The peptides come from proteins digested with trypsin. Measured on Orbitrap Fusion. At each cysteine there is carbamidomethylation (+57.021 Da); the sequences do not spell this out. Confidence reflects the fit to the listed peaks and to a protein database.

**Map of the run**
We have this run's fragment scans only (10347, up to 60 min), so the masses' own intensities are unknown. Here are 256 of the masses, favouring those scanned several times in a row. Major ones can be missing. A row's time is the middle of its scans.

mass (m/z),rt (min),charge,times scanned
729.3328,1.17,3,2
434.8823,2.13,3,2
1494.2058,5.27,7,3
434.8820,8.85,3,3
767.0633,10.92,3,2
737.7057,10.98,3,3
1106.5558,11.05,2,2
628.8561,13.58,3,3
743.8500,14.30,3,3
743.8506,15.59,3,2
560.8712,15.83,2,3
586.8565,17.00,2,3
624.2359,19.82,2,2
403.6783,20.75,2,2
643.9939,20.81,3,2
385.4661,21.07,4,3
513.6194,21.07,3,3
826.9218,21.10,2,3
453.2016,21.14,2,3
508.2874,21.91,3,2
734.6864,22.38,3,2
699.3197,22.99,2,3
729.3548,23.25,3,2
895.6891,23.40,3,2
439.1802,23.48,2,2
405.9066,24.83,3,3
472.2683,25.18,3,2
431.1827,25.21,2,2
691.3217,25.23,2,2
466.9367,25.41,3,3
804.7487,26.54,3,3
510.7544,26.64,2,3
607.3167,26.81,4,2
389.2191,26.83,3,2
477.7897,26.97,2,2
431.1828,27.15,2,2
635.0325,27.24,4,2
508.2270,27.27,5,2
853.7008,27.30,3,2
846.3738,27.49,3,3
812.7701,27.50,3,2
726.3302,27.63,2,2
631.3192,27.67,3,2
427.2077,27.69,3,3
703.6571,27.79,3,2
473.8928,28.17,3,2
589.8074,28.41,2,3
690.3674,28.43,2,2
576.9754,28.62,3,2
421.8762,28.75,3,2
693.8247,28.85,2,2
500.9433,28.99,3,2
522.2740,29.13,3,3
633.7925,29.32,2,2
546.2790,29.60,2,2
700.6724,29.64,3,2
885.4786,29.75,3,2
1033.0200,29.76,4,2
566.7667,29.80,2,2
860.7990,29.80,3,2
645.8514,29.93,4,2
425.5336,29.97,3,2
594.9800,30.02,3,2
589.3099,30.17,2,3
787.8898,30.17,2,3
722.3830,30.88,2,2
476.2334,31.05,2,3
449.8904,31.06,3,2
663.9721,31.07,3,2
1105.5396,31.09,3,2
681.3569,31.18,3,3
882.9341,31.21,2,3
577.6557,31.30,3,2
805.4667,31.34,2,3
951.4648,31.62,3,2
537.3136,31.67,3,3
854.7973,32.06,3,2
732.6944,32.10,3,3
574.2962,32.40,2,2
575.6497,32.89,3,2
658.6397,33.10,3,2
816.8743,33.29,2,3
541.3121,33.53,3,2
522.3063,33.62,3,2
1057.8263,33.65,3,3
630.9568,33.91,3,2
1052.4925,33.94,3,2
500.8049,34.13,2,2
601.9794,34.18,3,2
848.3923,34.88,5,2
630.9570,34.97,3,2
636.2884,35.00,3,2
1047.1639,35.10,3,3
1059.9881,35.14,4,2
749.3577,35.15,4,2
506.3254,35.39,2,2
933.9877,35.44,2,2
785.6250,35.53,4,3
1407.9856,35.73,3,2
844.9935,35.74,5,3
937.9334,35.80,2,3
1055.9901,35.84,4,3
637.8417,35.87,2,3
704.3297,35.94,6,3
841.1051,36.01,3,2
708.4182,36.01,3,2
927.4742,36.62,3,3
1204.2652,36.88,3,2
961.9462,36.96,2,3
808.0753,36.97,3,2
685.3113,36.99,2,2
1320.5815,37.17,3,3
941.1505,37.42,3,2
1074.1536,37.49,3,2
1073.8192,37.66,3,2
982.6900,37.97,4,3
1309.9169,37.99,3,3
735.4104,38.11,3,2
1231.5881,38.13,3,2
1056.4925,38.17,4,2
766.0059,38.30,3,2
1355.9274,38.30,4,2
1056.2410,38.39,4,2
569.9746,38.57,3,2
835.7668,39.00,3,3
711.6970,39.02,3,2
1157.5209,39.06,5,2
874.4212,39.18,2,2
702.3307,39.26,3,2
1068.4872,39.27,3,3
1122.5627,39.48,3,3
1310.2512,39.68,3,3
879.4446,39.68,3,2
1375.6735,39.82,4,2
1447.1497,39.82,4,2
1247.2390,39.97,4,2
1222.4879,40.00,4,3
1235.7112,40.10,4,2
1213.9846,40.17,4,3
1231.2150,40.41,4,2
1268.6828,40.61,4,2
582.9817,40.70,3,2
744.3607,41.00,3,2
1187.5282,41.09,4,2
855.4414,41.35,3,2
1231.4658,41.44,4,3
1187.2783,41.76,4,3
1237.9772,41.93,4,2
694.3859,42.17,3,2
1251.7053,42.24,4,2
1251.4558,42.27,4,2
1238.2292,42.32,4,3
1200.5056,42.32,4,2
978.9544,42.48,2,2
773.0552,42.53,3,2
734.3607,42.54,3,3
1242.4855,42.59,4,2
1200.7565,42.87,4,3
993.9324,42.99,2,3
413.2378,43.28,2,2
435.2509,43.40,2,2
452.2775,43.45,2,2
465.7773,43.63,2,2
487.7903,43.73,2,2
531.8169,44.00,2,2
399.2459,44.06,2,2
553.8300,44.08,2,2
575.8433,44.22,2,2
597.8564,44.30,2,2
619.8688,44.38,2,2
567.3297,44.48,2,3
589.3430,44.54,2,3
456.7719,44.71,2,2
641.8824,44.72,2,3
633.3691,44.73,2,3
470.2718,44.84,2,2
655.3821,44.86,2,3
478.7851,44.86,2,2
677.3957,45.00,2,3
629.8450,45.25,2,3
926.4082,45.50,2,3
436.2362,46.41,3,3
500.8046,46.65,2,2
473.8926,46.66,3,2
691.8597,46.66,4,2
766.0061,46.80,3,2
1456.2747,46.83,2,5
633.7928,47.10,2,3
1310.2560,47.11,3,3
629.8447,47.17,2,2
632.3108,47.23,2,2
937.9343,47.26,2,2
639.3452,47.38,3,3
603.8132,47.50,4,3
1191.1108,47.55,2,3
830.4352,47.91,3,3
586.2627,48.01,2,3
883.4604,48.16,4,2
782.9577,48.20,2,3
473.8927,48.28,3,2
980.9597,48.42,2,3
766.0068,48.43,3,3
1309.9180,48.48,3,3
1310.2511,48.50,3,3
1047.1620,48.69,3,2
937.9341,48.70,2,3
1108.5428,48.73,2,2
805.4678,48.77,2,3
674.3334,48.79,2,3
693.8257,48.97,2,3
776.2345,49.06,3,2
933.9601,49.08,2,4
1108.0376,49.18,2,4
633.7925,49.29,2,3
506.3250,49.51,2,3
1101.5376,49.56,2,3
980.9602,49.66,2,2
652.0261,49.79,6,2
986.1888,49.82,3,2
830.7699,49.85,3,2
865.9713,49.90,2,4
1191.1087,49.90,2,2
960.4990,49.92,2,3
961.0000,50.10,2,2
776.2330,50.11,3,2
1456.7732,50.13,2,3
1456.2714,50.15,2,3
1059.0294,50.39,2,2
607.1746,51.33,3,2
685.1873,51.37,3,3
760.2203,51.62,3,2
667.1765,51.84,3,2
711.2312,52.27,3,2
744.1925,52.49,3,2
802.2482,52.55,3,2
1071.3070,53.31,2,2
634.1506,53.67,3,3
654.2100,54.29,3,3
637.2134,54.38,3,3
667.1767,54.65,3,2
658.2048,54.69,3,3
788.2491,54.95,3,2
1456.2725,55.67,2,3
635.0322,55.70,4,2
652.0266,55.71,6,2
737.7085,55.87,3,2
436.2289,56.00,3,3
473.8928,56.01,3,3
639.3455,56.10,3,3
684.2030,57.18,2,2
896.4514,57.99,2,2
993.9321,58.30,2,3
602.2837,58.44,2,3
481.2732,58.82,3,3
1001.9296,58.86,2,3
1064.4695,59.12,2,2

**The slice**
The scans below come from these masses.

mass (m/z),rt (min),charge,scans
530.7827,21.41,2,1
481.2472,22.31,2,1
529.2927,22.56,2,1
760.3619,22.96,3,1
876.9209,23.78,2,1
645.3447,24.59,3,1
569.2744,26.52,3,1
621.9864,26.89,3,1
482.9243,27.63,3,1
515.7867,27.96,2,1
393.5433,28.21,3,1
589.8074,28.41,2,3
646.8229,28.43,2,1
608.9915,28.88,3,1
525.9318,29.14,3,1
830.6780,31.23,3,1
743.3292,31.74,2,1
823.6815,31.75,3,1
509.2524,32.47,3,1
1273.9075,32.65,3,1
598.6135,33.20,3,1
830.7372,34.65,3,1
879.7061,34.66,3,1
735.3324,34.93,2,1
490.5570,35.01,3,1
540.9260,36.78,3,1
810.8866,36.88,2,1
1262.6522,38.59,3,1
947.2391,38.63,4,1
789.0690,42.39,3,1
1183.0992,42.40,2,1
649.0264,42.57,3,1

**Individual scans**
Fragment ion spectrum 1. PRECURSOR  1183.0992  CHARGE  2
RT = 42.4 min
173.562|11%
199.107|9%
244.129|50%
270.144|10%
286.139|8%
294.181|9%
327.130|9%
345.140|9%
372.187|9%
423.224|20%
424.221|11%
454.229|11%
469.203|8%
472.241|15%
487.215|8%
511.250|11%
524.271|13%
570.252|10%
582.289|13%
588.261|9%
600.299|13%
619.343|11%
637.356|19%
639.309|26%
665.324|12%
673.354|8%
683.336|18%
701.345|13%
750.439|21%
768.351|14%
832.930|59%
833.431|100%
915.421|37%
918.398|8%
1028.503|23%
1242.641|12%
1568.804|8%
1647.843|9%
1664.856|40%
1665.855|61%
Fragment assignments: 424.221 y3 +NYK, 639.309 y5 +NT, 768.351 y6 +E, 915.421 y7 +F, 1028.503 y8 +I, 1242.641 y10 +TI, 1664.856 y14, 832.930 y14^2, 244.129 b3 +SGV, 472.241 b5 +LD, 600.299 b7 +GA, 701.345 b8 +T, 1647.843 y14-NH3, 454.229 b5-H2O, 511.250 b6-H2O, 582.289 b7-H2O, 683.336 b8-H2O, 673.354 a8, 199.107 internal TP, 270.144 internal ATP, 286.139 internal LDG, 294.181 internal PPV, 327.130 internal ENT-H2O, 345.140 internal ENT, 423.224 internal PPVE, 524.271 internal PPVET, 637.356 internal PPVETI, 833.431 y14^2 iso1, 1665.855 y14 iso1
Proposed peptides:
1. SGVLDGATPPVETIIFENTNYK (90%)

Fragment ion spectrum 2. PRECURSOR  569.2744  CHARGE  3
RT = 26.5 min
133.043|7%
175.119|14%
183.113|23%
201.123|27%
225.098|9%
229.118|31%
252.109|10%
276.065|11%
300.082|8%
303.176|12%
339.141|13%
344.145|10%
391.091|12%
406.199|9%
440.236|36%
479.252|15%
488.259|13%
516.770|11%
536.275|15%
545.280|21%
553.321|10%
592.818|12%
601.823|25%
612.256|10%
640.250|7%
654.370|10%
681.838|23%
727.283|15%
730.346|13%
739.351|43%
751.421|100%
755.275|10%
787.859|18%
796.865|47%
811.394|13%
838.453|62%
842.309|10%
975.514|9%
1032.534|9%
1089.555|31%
Fragment assignments: 175.119 y1 +R, 303.176 y2 +Q, 440.236 y3 +H, 553.321 y4 +I, 654.370 y5 +T, 751.421 y6 +P, 838.453 y7 +S, 975.514 y8 +H, 488.259 y8^2, 1032.534 y9 +G, 516.770 y9^2, 1089.555 y10 +G, 545.280 y10^2, 601.823 y11^2 +L, 681.838 y12^2 +C, 739.351 y13^2 +D, 796.865 y14^2 +D, 229.118 b2 +LD, 344.145 b3 +D, 479.252 y8-H2O^2, 536.275 y10-H2O^2, 592.818 y11-H2O^2, 730.346 y13-H2O^2, 787.859 y14-H2O^2, 201.123 a2, 225.098 internal HS, 252.109 internal GGH, 276.065 internal DC, 339.141 internal GGHS, 391.091 internal DDC, 133.043 immonium C(cam)
Proposed peptides:
1. LDDCLGGHSPTIHQR (99%)

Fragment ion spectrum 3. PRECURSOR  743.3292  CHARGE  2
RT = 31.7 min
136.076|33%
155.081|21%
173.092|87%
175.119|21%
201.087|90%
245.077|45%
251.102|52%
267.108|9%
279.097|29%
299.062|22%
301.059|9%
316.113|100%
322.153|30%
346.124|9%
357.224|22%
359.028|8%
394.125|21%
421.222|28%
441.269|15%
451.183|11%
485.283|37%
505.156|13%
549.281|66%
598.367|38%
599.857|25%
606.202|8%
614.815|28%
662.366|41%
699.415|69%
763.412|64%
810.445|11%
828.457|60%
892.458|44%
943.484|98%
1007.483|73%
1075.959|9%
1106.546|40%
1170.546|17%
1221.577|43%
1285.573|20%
Fragment assignments: 175.119 y1 +R, 322.153 y2 +M[Oxidation], 421.222 y3 +V, 549.281 y4 +Q, 662.366 y5 +L, 763.412 y6 +T, 892.458 y7 +E, 1007.483 y8 +D, 1170.546 y9 +Y, 1285.573 y10 +D, 201.087 b2 +AE, 316.113 b3 +D, 357.224 y3-CH4SO, 485.283 y4-CH4SO, 598.367 y5-CH4SO, 699.415 y6-CH4SO, 828.457 y7-CH4SO, 943.484 y8-CH4SO, 1106.546 y9-CH4SO, 1221.577 y10-CH4SO, 173.092 a2, 245.077 internal ED, 251.102 internal DY-CO, 279.097 internal DY, 346.124 internal DET, 394.125 internal DYD, 136.076 immonium Y
Proposed peptides:
1. AEDYDETLQVM[Oxidation]R (99%)

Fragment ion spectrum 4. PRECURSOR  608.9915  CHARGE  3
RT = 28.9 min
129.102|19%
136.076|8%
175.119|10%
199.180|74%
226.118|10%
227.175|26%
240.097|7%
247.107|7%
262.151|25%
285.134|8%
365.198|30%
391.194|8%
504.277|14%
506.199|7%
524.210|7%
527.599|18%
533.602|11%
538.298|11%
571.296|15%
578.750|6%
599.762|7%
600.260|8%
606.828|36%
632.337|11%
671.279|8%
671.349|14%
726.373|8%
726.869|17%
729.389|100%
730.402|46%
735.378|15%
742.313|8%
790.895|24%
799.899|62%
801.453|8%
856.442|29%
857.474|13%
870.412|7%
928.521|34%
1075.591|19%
Fragment assignments: 175.119 y1 +R, 262.151 y2 +S, 391.194 y3 +E, 504.277 y4 +I, 632.337 y5 +Q, 729.389 y6 +P, 365.198 y6^2, 928.521 y8 +AK, 1075.591 y9 +F, 538.298 y9^2, 606.828 y10^2 +H, 671.349 y11^2 +E, 735.378 y12^2 +Q, 799.899 y13^2 +E, 533.602 y13^3, 856.442 y14^2 +L, 571.296 y14^3, 227.175 b2 +LL, 726.373 y12-H2O^2, 726.869 y12-NH3^2, 790.895 y13-H2O^2, 199.180 a2, 226.118 internal PQ, 285.134 internal HF, 524.210 internal EQEH
Proposed peptides:
1. LLEQEHFAKPQIESR (99%)

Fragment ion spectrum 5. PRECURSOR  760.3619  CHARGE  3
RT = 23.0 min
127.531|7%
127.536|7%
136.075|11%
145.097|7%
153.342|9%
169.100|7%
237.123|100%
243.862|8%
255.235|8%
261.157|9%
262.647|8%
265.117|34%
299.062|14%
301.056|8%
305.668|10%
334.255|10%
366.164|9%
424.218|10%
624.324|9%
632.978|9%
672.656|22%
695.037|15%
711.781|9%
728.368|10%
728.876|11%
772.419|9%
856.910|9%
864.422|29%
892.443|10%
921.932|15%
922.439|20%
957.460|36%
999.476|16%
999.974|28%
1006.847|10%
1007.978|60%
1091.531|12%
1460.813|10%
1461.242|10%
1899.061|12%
Fragment assignments: 261.157 y2 +NK, 424.218 y3 +Y, 1091.531 y10, 624.324 y11^2 +R, 728.368 y13^2 +AH, 864.422 y16^2 +NGT, 921.932 y17^2 +D, 957.460 y18^2 +A, 1007.978 y19^2 +T, 265.117 b2 +TY, 366.164 b3 +T, 237.123 a2, 136.075 immonium Y, 728.876 y13^2 iso1, 922.439 y17^2 iso1
Proposed peptides:
1. TYTADNGTAHRPAGPHAHYNK (90%)

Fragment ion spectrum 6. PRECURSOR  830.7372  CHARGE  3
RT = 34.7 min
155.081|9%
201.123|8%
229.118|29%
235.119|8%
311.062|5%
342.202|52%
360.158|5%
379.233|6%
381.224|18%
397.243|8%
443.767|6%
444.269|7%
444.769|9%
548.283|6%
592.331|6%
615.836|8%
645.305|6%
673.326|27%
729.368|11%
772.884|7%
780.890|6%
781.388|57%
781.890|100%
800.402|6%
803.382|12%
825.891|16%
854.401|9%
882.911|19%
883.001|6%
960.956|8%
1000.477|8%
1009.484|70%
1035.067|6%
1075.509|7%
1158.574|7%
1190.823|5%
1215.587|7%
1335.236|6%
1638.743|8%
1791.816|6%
Fragment assignments: 381.224 y3 +PHK, 729.368 y7, 800.402 y8 +A, 1158.574 y11 +PNF, 1215.587 y12 +G, 825.891 y17^2, 854.401 y18^2 +G, 882.911 y19^2 +G, 960.956 y21^2 +GV, 1009.484 y22^2 +P, 229.118 b2 +LD, 342.202 b3 +L, 1000.477 y22-H2O^2, 201.123 a2, 155.081 internal PG, 235.119 internal PH, 360.158 internal DLM
Proposed peptides:
1. LDLMPGVGGPGSGHGPNFAYGGAPHK (90%)

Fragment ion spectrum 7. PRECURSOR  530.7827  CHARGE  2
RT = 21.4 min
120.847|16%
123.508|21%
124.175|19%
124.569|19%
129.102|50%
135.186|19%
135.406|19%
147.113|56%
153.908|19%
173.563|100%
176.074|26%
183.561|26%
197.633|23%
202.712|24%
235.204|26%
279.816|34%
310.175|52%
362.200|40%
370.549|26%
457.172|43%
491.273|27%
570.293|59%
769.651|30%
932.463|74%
Fragment assignments: 147.113 y1 +K, 310.175 y2 +Y, 570.293 y4 +PY, 932.463 y7 +PQH, 491.273 b4, 129.102 y1-H2O
Proposed peptides:
1. KPQHPYYK (98%)

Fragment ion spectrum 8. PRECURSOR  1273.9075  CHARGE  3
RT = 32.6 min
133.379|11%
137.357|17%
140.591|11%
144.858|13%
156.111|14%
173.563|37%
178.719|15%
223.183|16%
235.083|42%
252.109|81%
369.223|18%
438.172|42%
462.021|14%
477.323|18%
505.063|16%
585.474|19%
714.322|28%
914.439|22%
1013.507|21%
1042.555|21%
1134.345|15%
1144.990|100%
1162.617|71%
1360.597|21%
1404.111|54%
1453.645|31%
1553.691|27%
Fragment assignments: 1144.990 y21^2, 252.109 b2 +NH, 438.172 b4 +GE, 714.322 b6 +YL, 914.439 b8 +SL, 1013.507 b9 +V, 235.083 b2-NH3
Proposed peptides:
1. NHGEYLSLVSLSTEPPVM[Oxidation]CHGGGPSTAHSHEQCAR at M+1 (50%)

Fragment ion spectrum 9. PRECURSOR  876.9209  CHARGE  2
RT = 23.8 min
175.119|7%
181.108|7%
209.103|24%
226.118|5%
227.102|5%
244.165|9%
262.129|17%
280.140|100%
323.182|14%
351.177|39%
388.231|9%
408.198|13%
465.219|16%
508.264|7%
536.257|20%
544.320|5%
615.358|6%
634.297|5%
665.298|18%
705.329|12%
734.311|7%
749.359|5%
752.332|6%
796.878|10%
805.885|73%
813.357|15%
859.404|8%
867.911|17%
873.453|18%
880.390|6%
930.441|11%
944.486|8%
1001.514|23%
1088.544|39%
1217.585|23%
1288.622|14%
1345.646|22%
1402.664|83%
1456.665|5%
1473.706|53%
Fragment assignments: 175.119 y1 +R, 388.231 y3 +NV, 544.320 y5 +GV, 615.358 y6 +A, 873.453 y9 +GSN, 944.486 y10 +A, 1001.514 y11 +G, 1088.544 y12 +S, 1217.585 y13 +E, 1288.622 y14 +A, 1345.646 y15 +G, 1402.664 y16 +G, 1473.706 y17 +A, 805.885 y18^2 +H, 280.140 b3 +AAH, 351.177 b4 +A, 408.198 b5 +G, 465.219 b6 +G, 536.257 b7 +A, 665.298 b8 +E, 752.332 b9 +S, 880.390 b11 +GA, 1456.665 y17-NH3, 796.878 y18-H2O^2, 262.129 b3-H2O, 323.182 a4, 508.264 a7, 867.911 p-H2O^2, 181.108 internal AH-CO, 209.103 internal AH
Proposed peptides:
1. AAHAGGAESGAGSNAGVNVR (99%)

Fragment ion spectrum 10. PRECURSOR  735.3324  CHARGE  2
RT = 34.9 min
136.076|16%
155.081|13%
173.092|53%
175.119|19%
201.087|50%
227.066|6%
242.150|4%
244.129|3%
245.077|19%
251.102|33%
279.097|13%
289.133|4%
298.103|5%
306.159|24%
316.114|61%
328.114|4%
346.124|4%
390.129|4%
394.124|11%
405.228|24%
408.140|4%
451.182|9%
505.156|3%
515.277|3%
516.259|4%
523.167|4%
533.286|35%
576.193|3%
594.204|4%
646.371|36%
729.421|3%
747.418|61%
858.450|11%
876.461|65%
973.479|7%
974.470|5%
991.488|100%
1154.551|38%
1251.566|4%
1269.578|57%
Relative to scan 3, the neutral mass is about 15.99 Da lighter. Shared peaks include that scan's b2, b3 and y1. Shifted by that mass: scan 3's y2 to 306.159, y3 to 405.228, y4 to 533.286, y5 to 646.371, y6 to 747.418.
Fragment assignments: 175.119 y1 +R, 306.159 y2 +M, 405.228 y3 +V, 533.286 y4 +Q, 646.371 y5 +L, 747.418 y6 +T, 876.461 y7 +E, 991.488 y8 +D, 1154.551 y9 +Y, 1269.578 y10 +D, 201.087 b2 +AE, 316.114 b3 +D, 594.204 b5 +YD, 289.133 y2-NH3, 515.277 y4-H2O, 516.259 y4-NH3, 858.450 y7-H2O, 973.479 y8-H2O, 974.470 y8-NH3, 1251.566 y10-H2O, 298.103 b3-H2O, 576.193 b5-H2O, 173.092 a2, 227.066 internal ED-H2O, 242.150 internal LQ, 245.077 internal ED, 251.102 internal DY-CO, 279.097 internal DY, 328.114 internal DET-H2O, 346.124 internal DET, 390.129 internal EDY-H2O, 394.124 internal DYD, 408.140 internal EDY, 523.167 internal EDYD, 136.076 immonium Y
Proposed peptides:
1. AEDYDETLQVMR (99%)

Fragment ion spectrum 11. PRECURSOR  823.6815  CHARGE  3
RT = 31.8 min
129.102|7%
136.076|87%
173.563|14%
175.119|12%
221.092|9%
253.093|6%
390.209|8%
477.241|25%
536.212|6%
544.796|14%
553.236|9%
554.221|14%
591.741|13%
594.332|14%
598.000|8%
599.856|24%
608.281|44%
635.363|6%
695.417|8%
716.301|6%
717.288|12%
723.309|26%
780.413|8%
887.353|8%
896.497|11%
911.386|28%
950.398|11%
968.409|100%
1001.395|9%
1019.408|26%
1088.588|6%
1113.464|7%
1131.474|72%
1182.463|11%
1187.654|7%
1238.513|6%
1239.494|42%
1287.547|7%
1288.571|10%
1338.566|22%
Fragment assignments: 175.119 y1 +R, 390.209 y3 +SQ, 477.241 y4 +S, 608.281 y5 +M, 723.309 y6 +D, 911.386 y8 +ST, 968.409 y9 +G, 1131.474 y10 +Y, 1287.547 y12 +GV, 253.093 b2 +HD, 554.221 b5 +N[Deamidated]SV, 717.288 b6 +Y, 1019.408 b9 +TSN, 1182.463 b10 +Y, 591.741 b10^2, 1239.494 b11 +G, 1338.566 b12 +V, 950.398 y9-H2O, 1113.464 y10-H2O, 536.212 b5-H2O, 887.353 b8-H2O, 1001.395 b9-H2O, 221.092 internal YG, 136.076 immonium Y
Proposed peptides:
1. HDN[Deamidated]SVYTSNYGVYGSTDMSSQR (95%)

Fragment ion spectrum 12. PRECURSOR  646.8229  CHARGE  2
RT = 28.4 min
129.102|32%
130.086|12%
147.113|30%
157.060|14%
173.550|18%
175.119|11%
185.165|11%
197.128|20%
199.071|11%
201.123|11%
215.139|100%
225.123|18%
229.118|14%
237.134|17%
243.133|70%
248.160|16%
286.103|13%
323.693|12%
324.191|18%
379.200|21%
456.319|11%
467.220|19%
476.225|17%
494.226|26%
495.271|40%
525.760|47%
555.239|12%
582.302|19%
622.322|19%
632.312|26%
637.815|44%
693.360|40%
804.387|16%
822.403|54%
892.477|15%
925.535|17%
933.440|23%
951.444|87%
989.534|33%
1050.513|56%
Fragment assignments: 147.113 y1 +K, 248.160 y2 +T, 379.200 y3 +M, 494.226 y4 +D, 622.322 y5 +K, 693.360 y6 +A, 822.403 y7 +E, 951.444 y8 +E, 476.225 y8^2, 1050.513 y9 +V, 525.760 y9^2, 582.302 y10^2 +L, 243.133 b2 +EL, 129.102 y1-H2O, 130.086 y1-NH3, 804.387 y7-H2O, 933.440 y8-H2O, 467.220 y8-H2O^2, 225.123 b2-H2O, 324.191 b3-H2O, 215.139 a2, 637.815 p-H2O^2, 201.123 internal VE-CO, 229.118 internal VE
Proposed peptides:
1. ELVEEAKDMTK (99%)

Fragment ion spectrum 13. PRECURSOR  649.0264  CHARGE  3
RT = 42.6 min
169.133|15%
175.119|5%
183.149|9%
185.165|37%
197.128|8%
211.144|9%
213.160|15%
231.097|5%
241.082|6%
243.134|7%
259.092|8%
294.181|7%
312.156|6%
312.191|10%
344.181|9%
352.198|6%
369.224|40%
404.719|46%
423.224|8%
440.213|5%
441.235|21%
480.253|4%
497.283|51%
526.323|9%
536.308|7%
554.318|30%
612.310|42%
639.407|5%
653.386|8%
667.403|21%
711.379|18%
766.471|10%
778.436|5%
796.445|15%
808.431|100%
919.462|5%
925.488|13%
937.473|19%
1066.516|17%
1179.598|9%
Fragment assignments: 175.119 y1 +R, 369.224 y3 +PP, 497.283 y4 +Q, 612.310 y5 +D, 711.379 y6 +V, 808.431 y7 +P, 404.719 y7^2, 937.473 y8 +E, 1066.516 y9 +E, 1179.598 y10 +L, 213.160 b2 +VL, 653.386 b6, 766.471 b7 +L, 352.198 y3-NH3, 480.253 y4-NH3, 919.462 y8-H2O, 185.165 a2, 169.133 internal PV-CO, 183.149 internal LP-CO, 197.128 internal PV, 211.144 internal LP, 231.097 internal TE, 241.082 internal EE-H2O, 243.134 internal EL, 259.092 internal EE, 294.181 internal PLT-H2O, 312.156 internal PVD, 312.191 internal PLT, 344.181 internal LTE, 440.213 internal PVDQ, 441.235 internal PLTE, 554.318 internal PLTEL, 667.403 internal PLTELL
Proposed peptides:
1. VLPLTELLEEPVDQPPR (99%)

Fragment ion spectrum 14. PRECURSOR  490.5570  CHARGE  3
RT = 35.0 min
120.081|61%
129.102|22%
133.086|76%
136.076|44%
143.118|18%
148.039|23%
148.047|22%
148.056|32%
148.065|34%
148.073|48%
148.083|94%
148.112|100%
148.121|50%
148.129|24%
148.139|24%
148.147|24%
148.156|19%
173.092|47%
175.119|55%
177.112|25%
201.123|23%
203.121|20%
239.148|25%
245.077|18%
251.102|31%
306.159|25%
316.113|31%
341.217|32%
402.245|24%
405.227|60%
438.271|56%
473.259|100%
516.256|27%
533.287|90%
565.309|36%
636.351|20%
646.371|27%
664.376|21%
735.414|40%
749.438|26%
The same neutral mass as scan 10, in a different charge state and at about the same time. Recurring here: that scan's b3, y1, y2, y3, y4 and y5.
Fragment assignments: 175.119 y1 +R, 306.159 y2 +M, 405.227 y3 +V, 533.287 y4 +Q, 646.371 y5 +L, 316.113 b3 +AED, 516.256 y4-NH3, 173.092 a2, 341.217 internal LQV, 136.076 immonium Y
Proposed peptides:
1. AEDYDETLQVMR (99%)

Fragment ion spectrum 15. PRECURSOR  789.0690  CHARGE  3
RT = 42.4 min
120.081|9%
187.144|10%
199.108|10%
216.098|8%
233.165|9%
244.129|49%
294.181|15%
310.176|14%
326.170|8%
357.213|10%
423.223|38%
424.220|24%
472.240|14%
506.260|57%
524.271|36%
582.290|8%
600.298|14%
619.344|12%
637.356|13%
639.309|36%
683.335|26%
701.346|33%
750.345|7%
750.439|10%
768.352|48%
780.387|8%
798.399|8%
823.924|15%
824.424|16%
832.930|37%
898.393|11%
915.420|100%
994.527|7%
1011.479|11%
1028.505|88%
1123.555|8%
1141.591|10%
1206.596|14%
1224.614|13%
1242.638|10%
Same neutral mass as scan 1, in a different charge state and at about the same time. Recurring here: scan 1's b8, y3, y5, y6, y7, y8, y10 and y14^2.
Fragment assignments: 310.176 y2 +YK, 424.220 y3 +N, 639.309 y5 +NT, 768.352 y6 +E, 915.420 y7 +F, 1028.505 y8 +I, 1141.591 y9 +I, 1242.638 y10 +T, 832.930 y14^2, 244.129 b3 +SGV, 357.213 b4 +L, 472.240 b5 +D, 600.298 b7 +GA, 701.346 b8 +T, 798.399 b9 +P, 994.527 b11 +PV, 1123.555 b12 +E, 1224.614 b13 +T, 750.345 y6-H2O, 898.393 y7-NH3, 1011.479 y8-NH3, 823.924 y14-H2O^2, 824.424 y14-NH3^2, 582.290 b7-H2O, 683.335 b8-H2O, 780.387 b9-H2O, 1206.596 b13-H2O, 199.108 internal TP, 216.098 internal NT, 294.181 internal PPV, 326.170 internal PVE, 423.223 internal PPVE, 524.271 internal PPVET, 637.356 internal PPVETI, 120.081 immonium F
Proposed peptides:
1. SGVLDGATPPVETIIFENTNYK (99%)

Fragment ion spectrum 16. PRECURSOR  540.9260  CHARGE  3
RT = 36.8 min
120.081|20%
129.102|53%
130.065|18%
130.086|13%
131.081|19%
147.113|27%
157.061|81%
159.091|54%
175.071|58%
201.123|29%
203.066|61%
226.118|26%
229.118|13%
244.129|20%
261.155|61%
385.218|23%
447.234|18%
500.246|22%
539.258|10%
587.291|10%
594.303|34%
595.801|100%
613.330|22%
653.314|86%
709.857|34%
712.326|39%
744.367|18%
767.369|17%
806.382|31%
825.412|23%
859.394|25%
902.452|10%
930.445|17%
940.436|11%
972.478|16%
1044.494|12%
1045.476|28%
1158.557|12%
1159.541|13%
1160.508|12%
Fragment assignments: 147.113 y1 +K, 261.155 y2 +N, 131.081 y2^2, 447.234 y3 +W, 594.303 y4 +F, 806.382 y6 +PD, 539.258 y8^2 +RD, 595.801 y9^2 +I, 653.314 y10^2 +D, 709.857 y11^2 +I, 767.369 y12^2 +D, 203.066 b2 +SD, 129.102 y1-H2O, 130.086 y1-NH3, 244.129 y2-NH3, 587.291 y9-NH3^2, 175.071 a2, 201.123 internal DI-CO, 229.118 internal DI, 385.218 internal DIR, 500.246 internal DIRD, 120.081 immonium F, 159.091 immonium W
Proposed peptides:
1. SDIDIRDPDFWNK (99%)

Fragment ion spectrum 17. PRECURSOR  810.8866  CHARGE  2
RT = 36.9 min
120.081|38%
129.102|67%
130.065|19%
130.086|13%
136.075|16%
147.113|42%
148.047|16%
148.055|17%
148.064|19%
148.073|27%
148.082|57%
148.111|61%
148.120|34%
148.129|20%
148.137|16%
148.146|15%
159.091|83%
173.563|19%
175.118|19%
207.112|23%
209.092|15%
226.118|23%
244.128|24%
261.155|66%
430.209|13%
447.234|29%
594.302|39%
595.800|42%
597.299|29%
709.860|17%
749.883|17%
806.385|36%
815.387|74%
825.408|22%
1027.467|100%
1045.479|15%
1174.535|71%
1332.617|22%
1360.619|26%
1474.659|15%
The same neutral mass as scan 16, at another charge and at about the same time. Shared peaks include scan 16's y1, y2, y3, y4, y6, y9^2 and y11^2.
Fragment assignments: 147.113 y1 +K, 261.155 y2 +N, 447.234 y3 +W, 594.302 y4 +F, 806.385 y6 +PD, 595.800 y9^2 +IRD, 709.860 y11^2 +ID, 815.387 b7, 1027.467 b9 +PD, 1174.535 b10 +F, 1360.619 b11 +W, 1474.659 b12 +N, 129.102 y1-H2O, 130.086 y1-NH3, 244.128 y2-NH3, 430.209 y3-NH3, 1332.617 a11, 120.081 immonium F, 159.091 immonium W
Proposed peptides:
1. SDIDIRDPDFWNK (99%)

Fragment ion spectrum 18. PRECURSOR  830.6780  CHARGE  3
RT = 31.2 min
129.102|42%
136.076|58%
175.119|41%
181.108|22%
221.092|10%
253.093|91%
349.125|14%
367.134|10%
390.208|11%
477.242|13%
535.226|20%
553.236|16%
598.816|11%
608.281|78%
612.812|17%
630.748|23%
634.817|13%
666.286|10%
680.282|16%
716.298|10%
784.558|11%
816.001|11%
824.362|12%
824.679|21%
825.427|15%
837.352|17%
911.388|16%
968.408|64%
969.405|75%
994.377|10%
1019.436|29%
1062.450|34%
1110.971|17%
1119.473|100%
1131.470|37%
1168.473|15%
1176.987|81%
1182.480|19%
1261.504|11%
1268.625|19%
Fragment assignments: none made
Proposed peptides: unassigned

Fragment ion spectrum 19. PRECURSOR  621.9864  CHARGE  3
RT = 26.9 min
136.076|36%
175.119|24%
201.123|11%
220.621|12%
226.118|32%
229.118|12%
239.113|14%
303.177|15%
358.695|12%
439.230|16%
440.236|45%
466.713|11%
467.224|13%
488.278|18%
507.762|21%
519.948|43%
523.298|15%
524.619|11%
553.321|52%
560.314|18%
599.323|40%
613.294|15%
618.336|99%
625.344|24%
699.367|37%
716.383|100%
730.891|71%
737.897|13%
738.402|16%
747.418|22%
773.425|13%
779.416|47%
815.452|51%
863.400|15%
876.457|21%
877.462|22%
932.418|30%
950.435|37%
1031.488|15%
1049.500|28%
Fragment assignments: 175.119 y1 +R, 303.177 y2 +Q, 440.236 y3 +H, 220.621 y3^2, 553.321 y4 +L, 716.383 y5 +Y, 358.695 y5^2, 815.452 y6 +V, 699.367 y13^2, 229.118 b2 +VE, 467.224 b4 +TH, 863.400 b9, 950.435 b10 +S, 1049.500 b11 +V, 932.418 b10-H2O, 466.713 b10-H2O^2, 1031.488 b11-H2O, 201.123 a2, 439.230 a4, 239.113 internal TH, 136.076 immonium Y
Proposed peptides:
1. VETHPNGGASVVYLHQR (99%)

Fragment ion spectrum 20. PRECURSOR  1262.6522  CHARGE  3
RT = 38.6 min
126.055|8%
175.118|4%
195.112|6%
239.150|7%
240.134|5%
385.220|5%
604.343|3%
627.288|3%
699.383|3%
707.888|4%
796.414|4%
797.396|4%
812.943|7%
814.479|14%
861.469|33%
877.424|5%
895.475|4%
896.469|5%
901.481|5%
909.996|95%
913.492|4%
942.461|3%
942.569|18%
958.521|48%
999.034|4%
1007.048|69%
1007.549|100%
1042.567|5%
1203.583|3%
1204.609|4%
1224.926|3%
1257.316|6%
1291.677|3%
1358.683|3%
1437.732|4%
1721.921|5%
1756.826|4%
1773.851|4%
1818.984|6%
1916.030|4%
Fragment assignments: 175.118 y1 +R, 604.343 y5, 814.479 y7 +PI, 942.569 y8 +K, 812.943 y14^2, 1721.921 y15 +P, 861.469 y15^2, 1818.984 y16 +P, 909.996 y16^2, 1916.030 y17 +P, 958.521 y17^2, 1007.048 y18^2 +P, 1042.567 y19^2 +A, 1291.677 y25^2, 385.220 b3 +QKQ, 913.492 b8, 1204.609 b11 +SGF, 1358.683 b13 +GP, 1773.851 b18, 901.481 y16-NH3^2, 239.150 b2-H2O, 240.134 b2-NH3, 627.288 b5-NH3, 796.414 b7-H2O, 797.396 b7-NH3, 895.475 b8-H2O, 896.469 b8-NH3, 1756.826 b18-NH3, 195.112 internal PP, 1007.549 y18^2 iso1
Proposed peptides:
1. QKQQMGLVSGFGPDTGAAPPPPPVNAWDKPISQTLR (90%)

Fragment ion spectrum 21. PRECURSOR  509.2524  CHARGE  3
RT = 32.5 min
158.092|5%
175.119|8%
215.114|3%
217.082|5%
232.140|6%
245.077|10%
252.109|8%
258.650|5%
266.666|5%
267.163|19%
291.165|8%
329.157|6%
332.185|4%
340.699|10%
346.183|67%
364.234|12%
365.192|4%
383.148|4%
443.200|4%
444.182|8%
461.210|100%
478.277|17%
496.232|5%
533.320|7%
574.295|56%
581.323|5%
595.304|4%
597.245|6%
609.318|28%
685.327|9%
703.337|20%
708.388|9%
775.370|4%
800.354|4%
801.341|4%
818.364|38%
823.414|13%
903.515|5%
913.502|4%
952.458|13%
Fragment assignments: none made
Proposed peptides: no reliable match

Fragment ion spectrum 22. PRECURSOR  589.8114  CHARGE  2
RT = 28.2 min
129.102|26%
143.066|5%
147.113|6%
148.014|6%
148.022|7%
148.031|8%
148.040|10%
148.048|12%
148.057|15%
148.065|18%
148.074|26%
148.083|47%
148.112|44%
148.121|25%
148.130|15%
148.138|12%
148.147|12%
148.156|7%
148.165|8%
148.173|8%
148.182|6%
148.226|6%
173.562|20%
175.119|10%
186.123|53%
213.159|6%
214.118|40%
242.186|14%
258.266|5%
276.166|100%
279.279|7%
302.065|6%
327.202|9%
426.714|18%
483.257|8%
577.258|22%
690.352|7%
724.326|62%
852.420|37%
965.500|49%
Fragment assignments: 175.119 y1 +R, 276.166 y2 +T, 577.258 y5 +EGD, 724.326 y6 +F, 852.420 y7 +K, 426.714 y7^2, 965.500 y8 +L, 483.257 y8^2, 214.118 b2 +NV, 327.202 b3 +L, 186.123 a2, 213.159 internal VL, 242.186 internal LK
Proposed peptides:
1. NVLKFEGDTR (99%)

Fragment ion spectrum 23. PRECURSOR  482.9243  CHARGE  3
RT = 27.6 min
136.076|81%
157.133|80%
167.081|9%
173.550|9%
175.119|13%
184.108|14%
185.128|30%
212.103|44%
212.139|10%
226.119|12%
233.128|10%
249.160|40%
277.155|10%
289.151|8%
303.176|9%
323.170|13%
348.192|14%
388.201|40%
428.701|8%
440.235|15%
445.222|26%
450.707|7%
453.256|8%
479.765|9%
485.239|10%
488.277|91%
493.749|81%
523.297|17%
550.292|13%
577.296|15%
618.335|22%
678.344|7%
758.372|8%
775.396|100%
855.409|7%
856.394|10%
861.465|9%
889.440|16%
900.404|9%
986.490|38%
Fragment assignments: 175.119 y1 +R, 303.176 y2 +Q, 440.235 y3 +H, 577.296 y4 +H, 289.151 y4^2, 678.344 y5 +T, 775.396 y6 +P, 388.201 y6^2, 889.440 y7 +N, 445.222 y7^2, 986.490 y8 +P, 493.749 y8^2, 550.292 y9^2 +L, 185.128 b2 +AL, 348.192 b3 +Y, 758.372 y6-NH3, 485.239 y8-NH3^2, 157.133 a2, 184.108 internal PN-CO, 212.103 internal PN, 249.160 internal LY-CO, 277.155 internal LY, 136.076 immonium Y
Proposed peptides:
1. ALYLPNPTHHQR (99%)

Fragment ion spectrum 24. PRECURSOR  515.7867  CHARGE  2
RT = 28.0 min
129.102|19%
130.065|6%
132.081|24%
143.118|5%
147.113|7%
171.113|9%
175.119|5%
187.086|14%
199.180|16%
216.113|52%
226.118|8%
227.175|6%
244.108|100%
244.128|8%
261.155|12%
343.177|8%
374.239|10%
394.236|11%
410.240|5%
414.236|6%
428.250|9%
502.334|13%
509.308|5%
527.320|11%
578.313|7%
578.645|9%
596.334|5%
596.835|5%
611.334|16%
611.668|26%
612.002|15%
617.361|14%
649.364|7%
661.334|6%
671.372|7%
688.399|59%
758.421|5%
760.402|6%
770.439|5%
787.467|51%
Fragment assignments: 147.113 y1 +K, 261.155 y2 +N, 374.239 y3 +L, 502.334 y4 +K, 617.361 y5 +D, 688.399 y6 +A, 787.467 y7 +V, 394.236 y7^2, 244.108 b2 +GW, 343.177 b3 +V, 129.102 y1-H2O, 244.128 y2-NH3, 671.372 y6-NH3, 770.439 y7-NH3, 216.113 a2, 143.118 internal VA-CO, 171.113 internal VA, 414.236 internal VADK, 428.250 internal ADKL
Proposed peptides:
1. GWVADKLNK (99%)

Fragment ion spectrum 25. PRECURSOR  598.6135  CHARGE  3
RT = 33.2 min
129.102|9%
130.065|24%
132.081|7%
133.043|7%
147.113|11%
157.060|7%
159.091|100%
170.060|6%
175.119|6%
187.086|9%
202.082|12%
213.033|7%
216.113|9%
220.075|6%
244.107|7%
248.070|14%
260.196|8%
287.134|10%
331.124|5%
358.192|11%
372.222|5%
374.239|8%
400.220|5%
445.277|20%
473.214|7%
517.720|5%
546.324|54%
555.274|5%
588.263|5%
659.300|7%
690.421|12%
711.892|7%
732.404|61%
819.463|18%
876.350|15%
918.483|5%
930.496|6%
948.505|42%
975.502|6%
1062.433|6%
Fragment assignments: 147.113 y1 +K, 260.196 y2 +I, 374.239 y3 +N, 445.277 y4 +A, 546.324 y5 +T, 732.404 y6 +W, 918.483 y7 +W, 975.502 y8 +G, 202.082 b2 +SN, 331.124 b3 +E, 588.263 b5 +KE, 659.300 b6 +A, 876.350 b8 +CG, 1062.433 b9 +W, 129.102 y1-H2O, 358.192 y6-NH3^2, 216.113 internal GW-CO, 244.107 internal GW, 287.134 internal TAN, 400.220 internal TANI, 473.214 internal WTAN, 133.043 immonium C(cam), 159.091 immonium W
Proposed peptides:
1. SNEKEACGWWTANIK (99%)

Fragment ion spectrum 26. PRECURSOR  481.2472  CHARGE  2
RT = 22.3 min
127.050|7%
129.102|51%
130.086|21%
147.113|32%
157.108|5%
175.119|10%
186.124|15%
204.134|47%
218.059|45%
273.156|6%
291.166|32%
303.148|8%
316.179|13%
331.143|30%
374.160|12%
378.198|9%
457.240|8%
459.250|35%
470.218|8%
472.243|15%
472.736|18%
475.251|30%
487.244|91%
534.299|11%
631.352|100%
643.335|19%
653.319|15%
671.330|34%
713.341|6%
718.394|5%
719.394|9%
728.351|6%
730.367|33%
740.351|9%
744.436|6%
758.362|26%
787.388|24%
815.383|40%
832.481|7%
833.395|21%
Fragment assignments: 147.113 y1 +K, 204.134 y2 +G, 291.166 y3 +S, 378.198 y4 +S, 475.251 y5 +P, 374.160 b3 +RCG, 487.244 b4 +L, 671.330 b6 +PS, 758.362 b7 +S, 815.383 b8 +G, 129.102 y1-H2O, 130.086 y1-NH3, 186.124 y2-H2O, 273.156 y3-H2O, 457.240 y5-H2O, 470.218 b4-NH3, 653.319 b6-H2O, 740.351 b7-H2O, 459.250 a4, 643.335 a6, 730.367 a7, 787.388 a8, 472.243 p-H2O^2, 472.736 p-NH3^2, 218.059 internal CG, 331.143 internal CGL
Proposed peptides:
1. RCGLPSSGK (99%)

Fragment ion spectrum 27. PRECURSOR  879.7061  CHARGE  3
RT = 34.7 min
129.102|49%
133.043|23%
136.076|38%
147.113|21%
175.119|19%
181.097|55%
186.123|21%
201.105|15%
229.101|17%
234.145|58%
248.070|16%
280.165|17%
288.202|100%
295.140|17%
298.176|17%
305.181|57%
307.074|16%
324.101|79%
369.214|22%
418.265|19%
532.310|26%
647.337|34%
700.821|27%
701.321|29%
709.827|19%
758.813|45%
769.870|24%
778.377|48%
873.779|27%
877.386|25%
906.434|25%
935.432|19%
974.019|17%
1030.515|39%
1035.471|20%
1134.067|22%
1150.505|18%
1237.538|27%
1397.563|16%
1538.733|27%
Fragment assignments: 147.113 y1 +K, 234.145 y2 +S, 305.181 y3 +A, 418.265 y4 +L, 532.310 y5 +N, 647.337 y6 +D, 778.377 y7 +M, 906.434 y8 +Q, 1035.471 y9 +E, 1150.505 y10 +D, 1237.538 y11 +S, 1397.563 y12 +C, 324.101 b2 +YC, 129.102 y1-H2O, 248.070 internal SC, 133.043 immonium C(cam), 136.076 immonium Y
Proposed peptides:
1. YCP[Oxidation]SIAAGGVSCCSDEQMDNLASK at M+1 (90%)

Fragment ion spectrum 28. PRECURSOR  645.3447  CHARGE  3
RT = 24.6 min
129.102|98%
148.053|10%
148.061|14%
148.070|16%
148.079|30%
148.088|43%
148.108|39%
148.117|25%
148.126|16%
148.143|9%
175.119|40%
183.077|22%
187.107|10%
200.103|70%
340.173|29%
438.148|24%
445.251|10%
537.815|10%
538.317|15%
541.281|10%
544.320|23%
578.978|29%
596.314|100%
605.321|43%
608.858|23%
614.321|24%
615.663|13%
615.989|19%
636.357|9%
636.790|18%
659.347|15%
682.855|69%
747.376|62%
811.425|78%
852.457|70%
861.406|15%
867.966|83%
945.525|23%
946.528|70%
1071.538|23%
Fragment assignments: 175.119 y1 +R, 445.251 y4 +AAQ, 544.320 y5 +V, 659.347 y6 +D, 861.406 y8 +SD, 1071.538 y10 +PI, 614.321 y11^2 +R, 682.855 y12^2 +H, 747.376 y13^2 +E, 811.425 y14^2 +K, 541.281 y14^3, 867.966 y15^2 +L, 578.978 y15^3, 200.103 b2 +AQ, 605.321 y11-H2O^2, 183.077 b2-NH3
Proposed peptides:
1. AQLKEHRPISDDVAAQR (99%)

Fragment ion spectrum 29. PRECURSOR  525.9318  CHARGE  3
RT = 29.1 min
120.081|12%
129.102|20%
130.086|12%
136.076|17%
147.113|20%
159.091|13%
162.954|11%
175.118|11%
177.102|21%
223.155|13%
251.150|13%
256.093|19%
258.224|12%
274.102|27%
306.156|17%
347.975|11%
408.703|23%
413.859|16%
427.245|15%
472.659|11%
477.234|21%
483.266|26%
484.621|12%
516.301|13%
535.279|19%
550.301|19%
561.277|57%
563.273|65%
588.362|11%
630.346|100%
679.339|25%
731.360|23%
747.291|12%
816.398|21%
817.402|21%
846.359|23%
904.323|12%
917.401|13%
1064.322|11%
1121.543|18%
Fragment assignments: 175.118 y1 +R, 550.301 y4 +DFL, 679.339 y5 +E, 816.398 y6 +H, 408.703 y6^2, 477.234 y7^2 +H, 1121.543 y9 +PA, 561.277 y9^2, 177.102 a2, 306.156 internal HPA, 120.081 immonium F, 817.402 y6 iso1
Proposed peptides:
1. GFLHPAHHEDFLR (99%)

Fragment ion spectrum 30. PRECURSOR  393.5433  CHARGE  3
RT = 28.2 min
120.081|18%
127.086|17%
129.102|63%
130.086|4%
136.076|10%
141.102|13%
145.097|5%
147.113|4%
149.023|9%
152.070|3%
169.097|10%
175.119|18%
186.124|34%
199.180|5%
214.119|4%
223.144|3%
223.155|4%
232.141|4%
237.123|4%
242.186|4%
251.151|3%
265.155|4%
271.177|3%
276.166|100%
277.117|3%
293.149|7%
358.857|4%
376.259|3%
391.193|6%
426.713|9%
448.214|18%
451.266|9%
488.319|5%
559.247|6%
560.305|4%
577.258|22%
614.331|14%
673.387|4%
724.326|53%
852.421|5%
Same neutral mass as scan 22, at another charge and at about the same time. Shared peaks include scan 22's b2, y1, y2, y5, y6, y7 and y7^2.
Fragment assignments: 175.119 y1 +R, 276.166 y2 +T, 391.193 y3 +D, 448.214 y4 +G, 577.258 y5 +E, 724.326 y6 +F, 852.421 y7 +K, 426.713 y7^2, 214.119 b2 +NV, 559.247 y5-H2O, 186.124 a2, 242.186 internal LK, 277.117 internal FE, 488.319 internal VLKF, 120.081 immonium F
Proposed peptides:
1. NVLKFEGDTR (99%)

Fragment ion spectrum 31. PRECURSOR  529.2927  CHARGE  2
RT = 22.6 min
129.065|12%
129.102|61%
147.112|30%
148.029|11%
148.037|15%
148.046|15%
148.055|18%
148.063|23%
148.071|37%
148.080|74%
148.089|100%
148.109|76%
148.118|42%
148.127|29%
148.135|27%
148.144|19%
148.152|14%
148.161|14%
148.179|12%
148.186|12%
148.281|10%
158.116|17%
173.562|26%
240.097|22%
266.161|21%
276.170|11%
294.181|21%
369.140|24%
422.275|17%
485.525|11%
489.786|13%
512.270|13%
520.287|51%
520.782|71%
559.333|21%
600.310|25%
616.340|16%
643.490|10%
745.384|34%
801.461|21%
Fragment assignments: 147.112 y1 +K, 294.181 y2 +F, 422.275 y3 +K, 559.333 y4 +H, 801.461 y6 +EL, 129.102 y1-H2O, 276.170 y2-H2O, 240.097 b2-NH3, 369.140 b3-NH3, 520.287 p-H2O^2, 520.782 p-NH3^2
Proposed peptides:
1. QQELHKFK (99%)

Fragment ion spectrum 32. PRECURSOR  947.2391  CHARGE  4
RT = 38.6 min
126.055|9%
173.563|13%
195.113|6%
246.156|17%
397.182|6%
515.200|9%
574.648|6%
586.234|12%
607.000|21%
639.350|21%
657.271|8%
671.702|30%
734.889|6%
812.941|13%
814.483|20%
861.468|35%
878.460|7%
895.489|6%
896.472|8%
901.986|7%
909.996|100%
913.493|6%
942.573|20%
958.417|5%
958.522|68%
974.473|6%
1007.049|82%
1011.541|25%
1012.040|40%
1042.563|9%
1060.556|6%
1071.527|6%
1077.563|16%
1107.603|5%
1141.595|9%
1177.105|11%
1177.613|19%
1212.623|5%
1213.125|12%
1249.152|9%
Same neutral mass as scan 20, at another charge and at about the same time. Recurring here: scan 20's y7, y8, y14^2, y15^2, y16^2, y17^2, y18^2 and y19^2.
Fragment assignments: 814.483 y7, 942.573 y8 +K, 812.941 y14^2, 861.468 y15^2 +P, 574.648 y15^3, 909.996 y16^2 +P, 607.000 y16^3, 958.522 y17^2 +P, 639.350 y17^3, 1007.049 y18^2 +P, 671.702 y18^3, 1042.563 y19^2 +A, 913.493 b8, 895.489 b8-H2O, 896.472 b8-NH3, 195.113 internal PP
Proposed peptides:
1. QKQQMGLVSGFGPDTGAAPPPPPVNAWDKPISQTLR (90%)

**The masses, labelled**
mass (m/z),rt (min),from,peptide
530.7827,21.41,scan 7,KPQHPYYK
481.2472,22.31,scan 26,RCGLPSSGK
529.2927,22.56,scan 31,QQELHKFK
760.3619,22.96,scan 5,TYTADNGTAHRPAGPHAHYNK
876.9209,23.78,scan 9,AAHAGGAESGAGSNAGVNVR
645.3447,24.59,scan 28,AQLKEHRPISDDVAAQR
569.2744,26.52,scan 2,LDDCLGGHSPTIHQR
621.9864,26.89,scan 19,VETHPNGGASVVYLHQR
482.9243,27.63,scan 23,ALYLPNPTHHQR
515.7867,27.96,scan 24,GWVADKLNK
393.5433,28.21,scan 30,NVLKFEGDTR
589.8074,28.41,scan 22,NVLKFEGDTR
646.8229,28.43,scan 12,ELVEEAKDMTK
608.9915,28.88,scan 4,LLEQEHFAKPQIESR
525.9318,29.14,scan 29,GFLHPAHHEDFLR
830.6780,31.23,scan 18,not assigned
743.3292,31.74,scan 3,AEDYDETLQVM[Oxidation]R
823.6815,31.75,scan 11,HDN[Deamidated]SVYTSNYGVYGSTDMSSQR
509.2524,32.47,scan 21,not assigned
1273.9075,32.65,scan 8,NHGEYLSLVSLSTEPPVM[Oxidation]CHGGGPSTAHSHEQCAR at M+1 (uncertain)
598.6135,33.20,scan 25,SNEKEACGWWTANIK
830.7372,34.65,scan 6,LDLMPGVGGPGSGHGPNFAYGGAPHK
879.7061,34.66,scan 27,YCP[Oxidation]SIAAGGVSCCSDEQMDNLASK at M+1
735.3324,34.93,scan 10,AEDYDETLQVMR
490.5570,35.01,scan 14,AEDYDETLQVMR
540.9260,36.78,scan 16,SDIDIRDPDFWNK
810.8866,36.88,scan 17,SDIDIRDPDFWNK
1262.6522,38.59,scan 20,QKQQMGLVSGFGPDTGAAPPPPPVNAWDKPISQTLR
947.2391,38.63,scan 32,QKQQMGLVSGFGPDTGAAPPPPPVNAWDKPISQTLR
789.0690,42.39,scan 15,SGVLDGATPPVETIIFENTNYK
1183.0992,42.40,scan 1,SGVLDGATPPVETIIFENTNYK
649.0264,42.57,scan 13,VLPLTELLEEPVDQPPR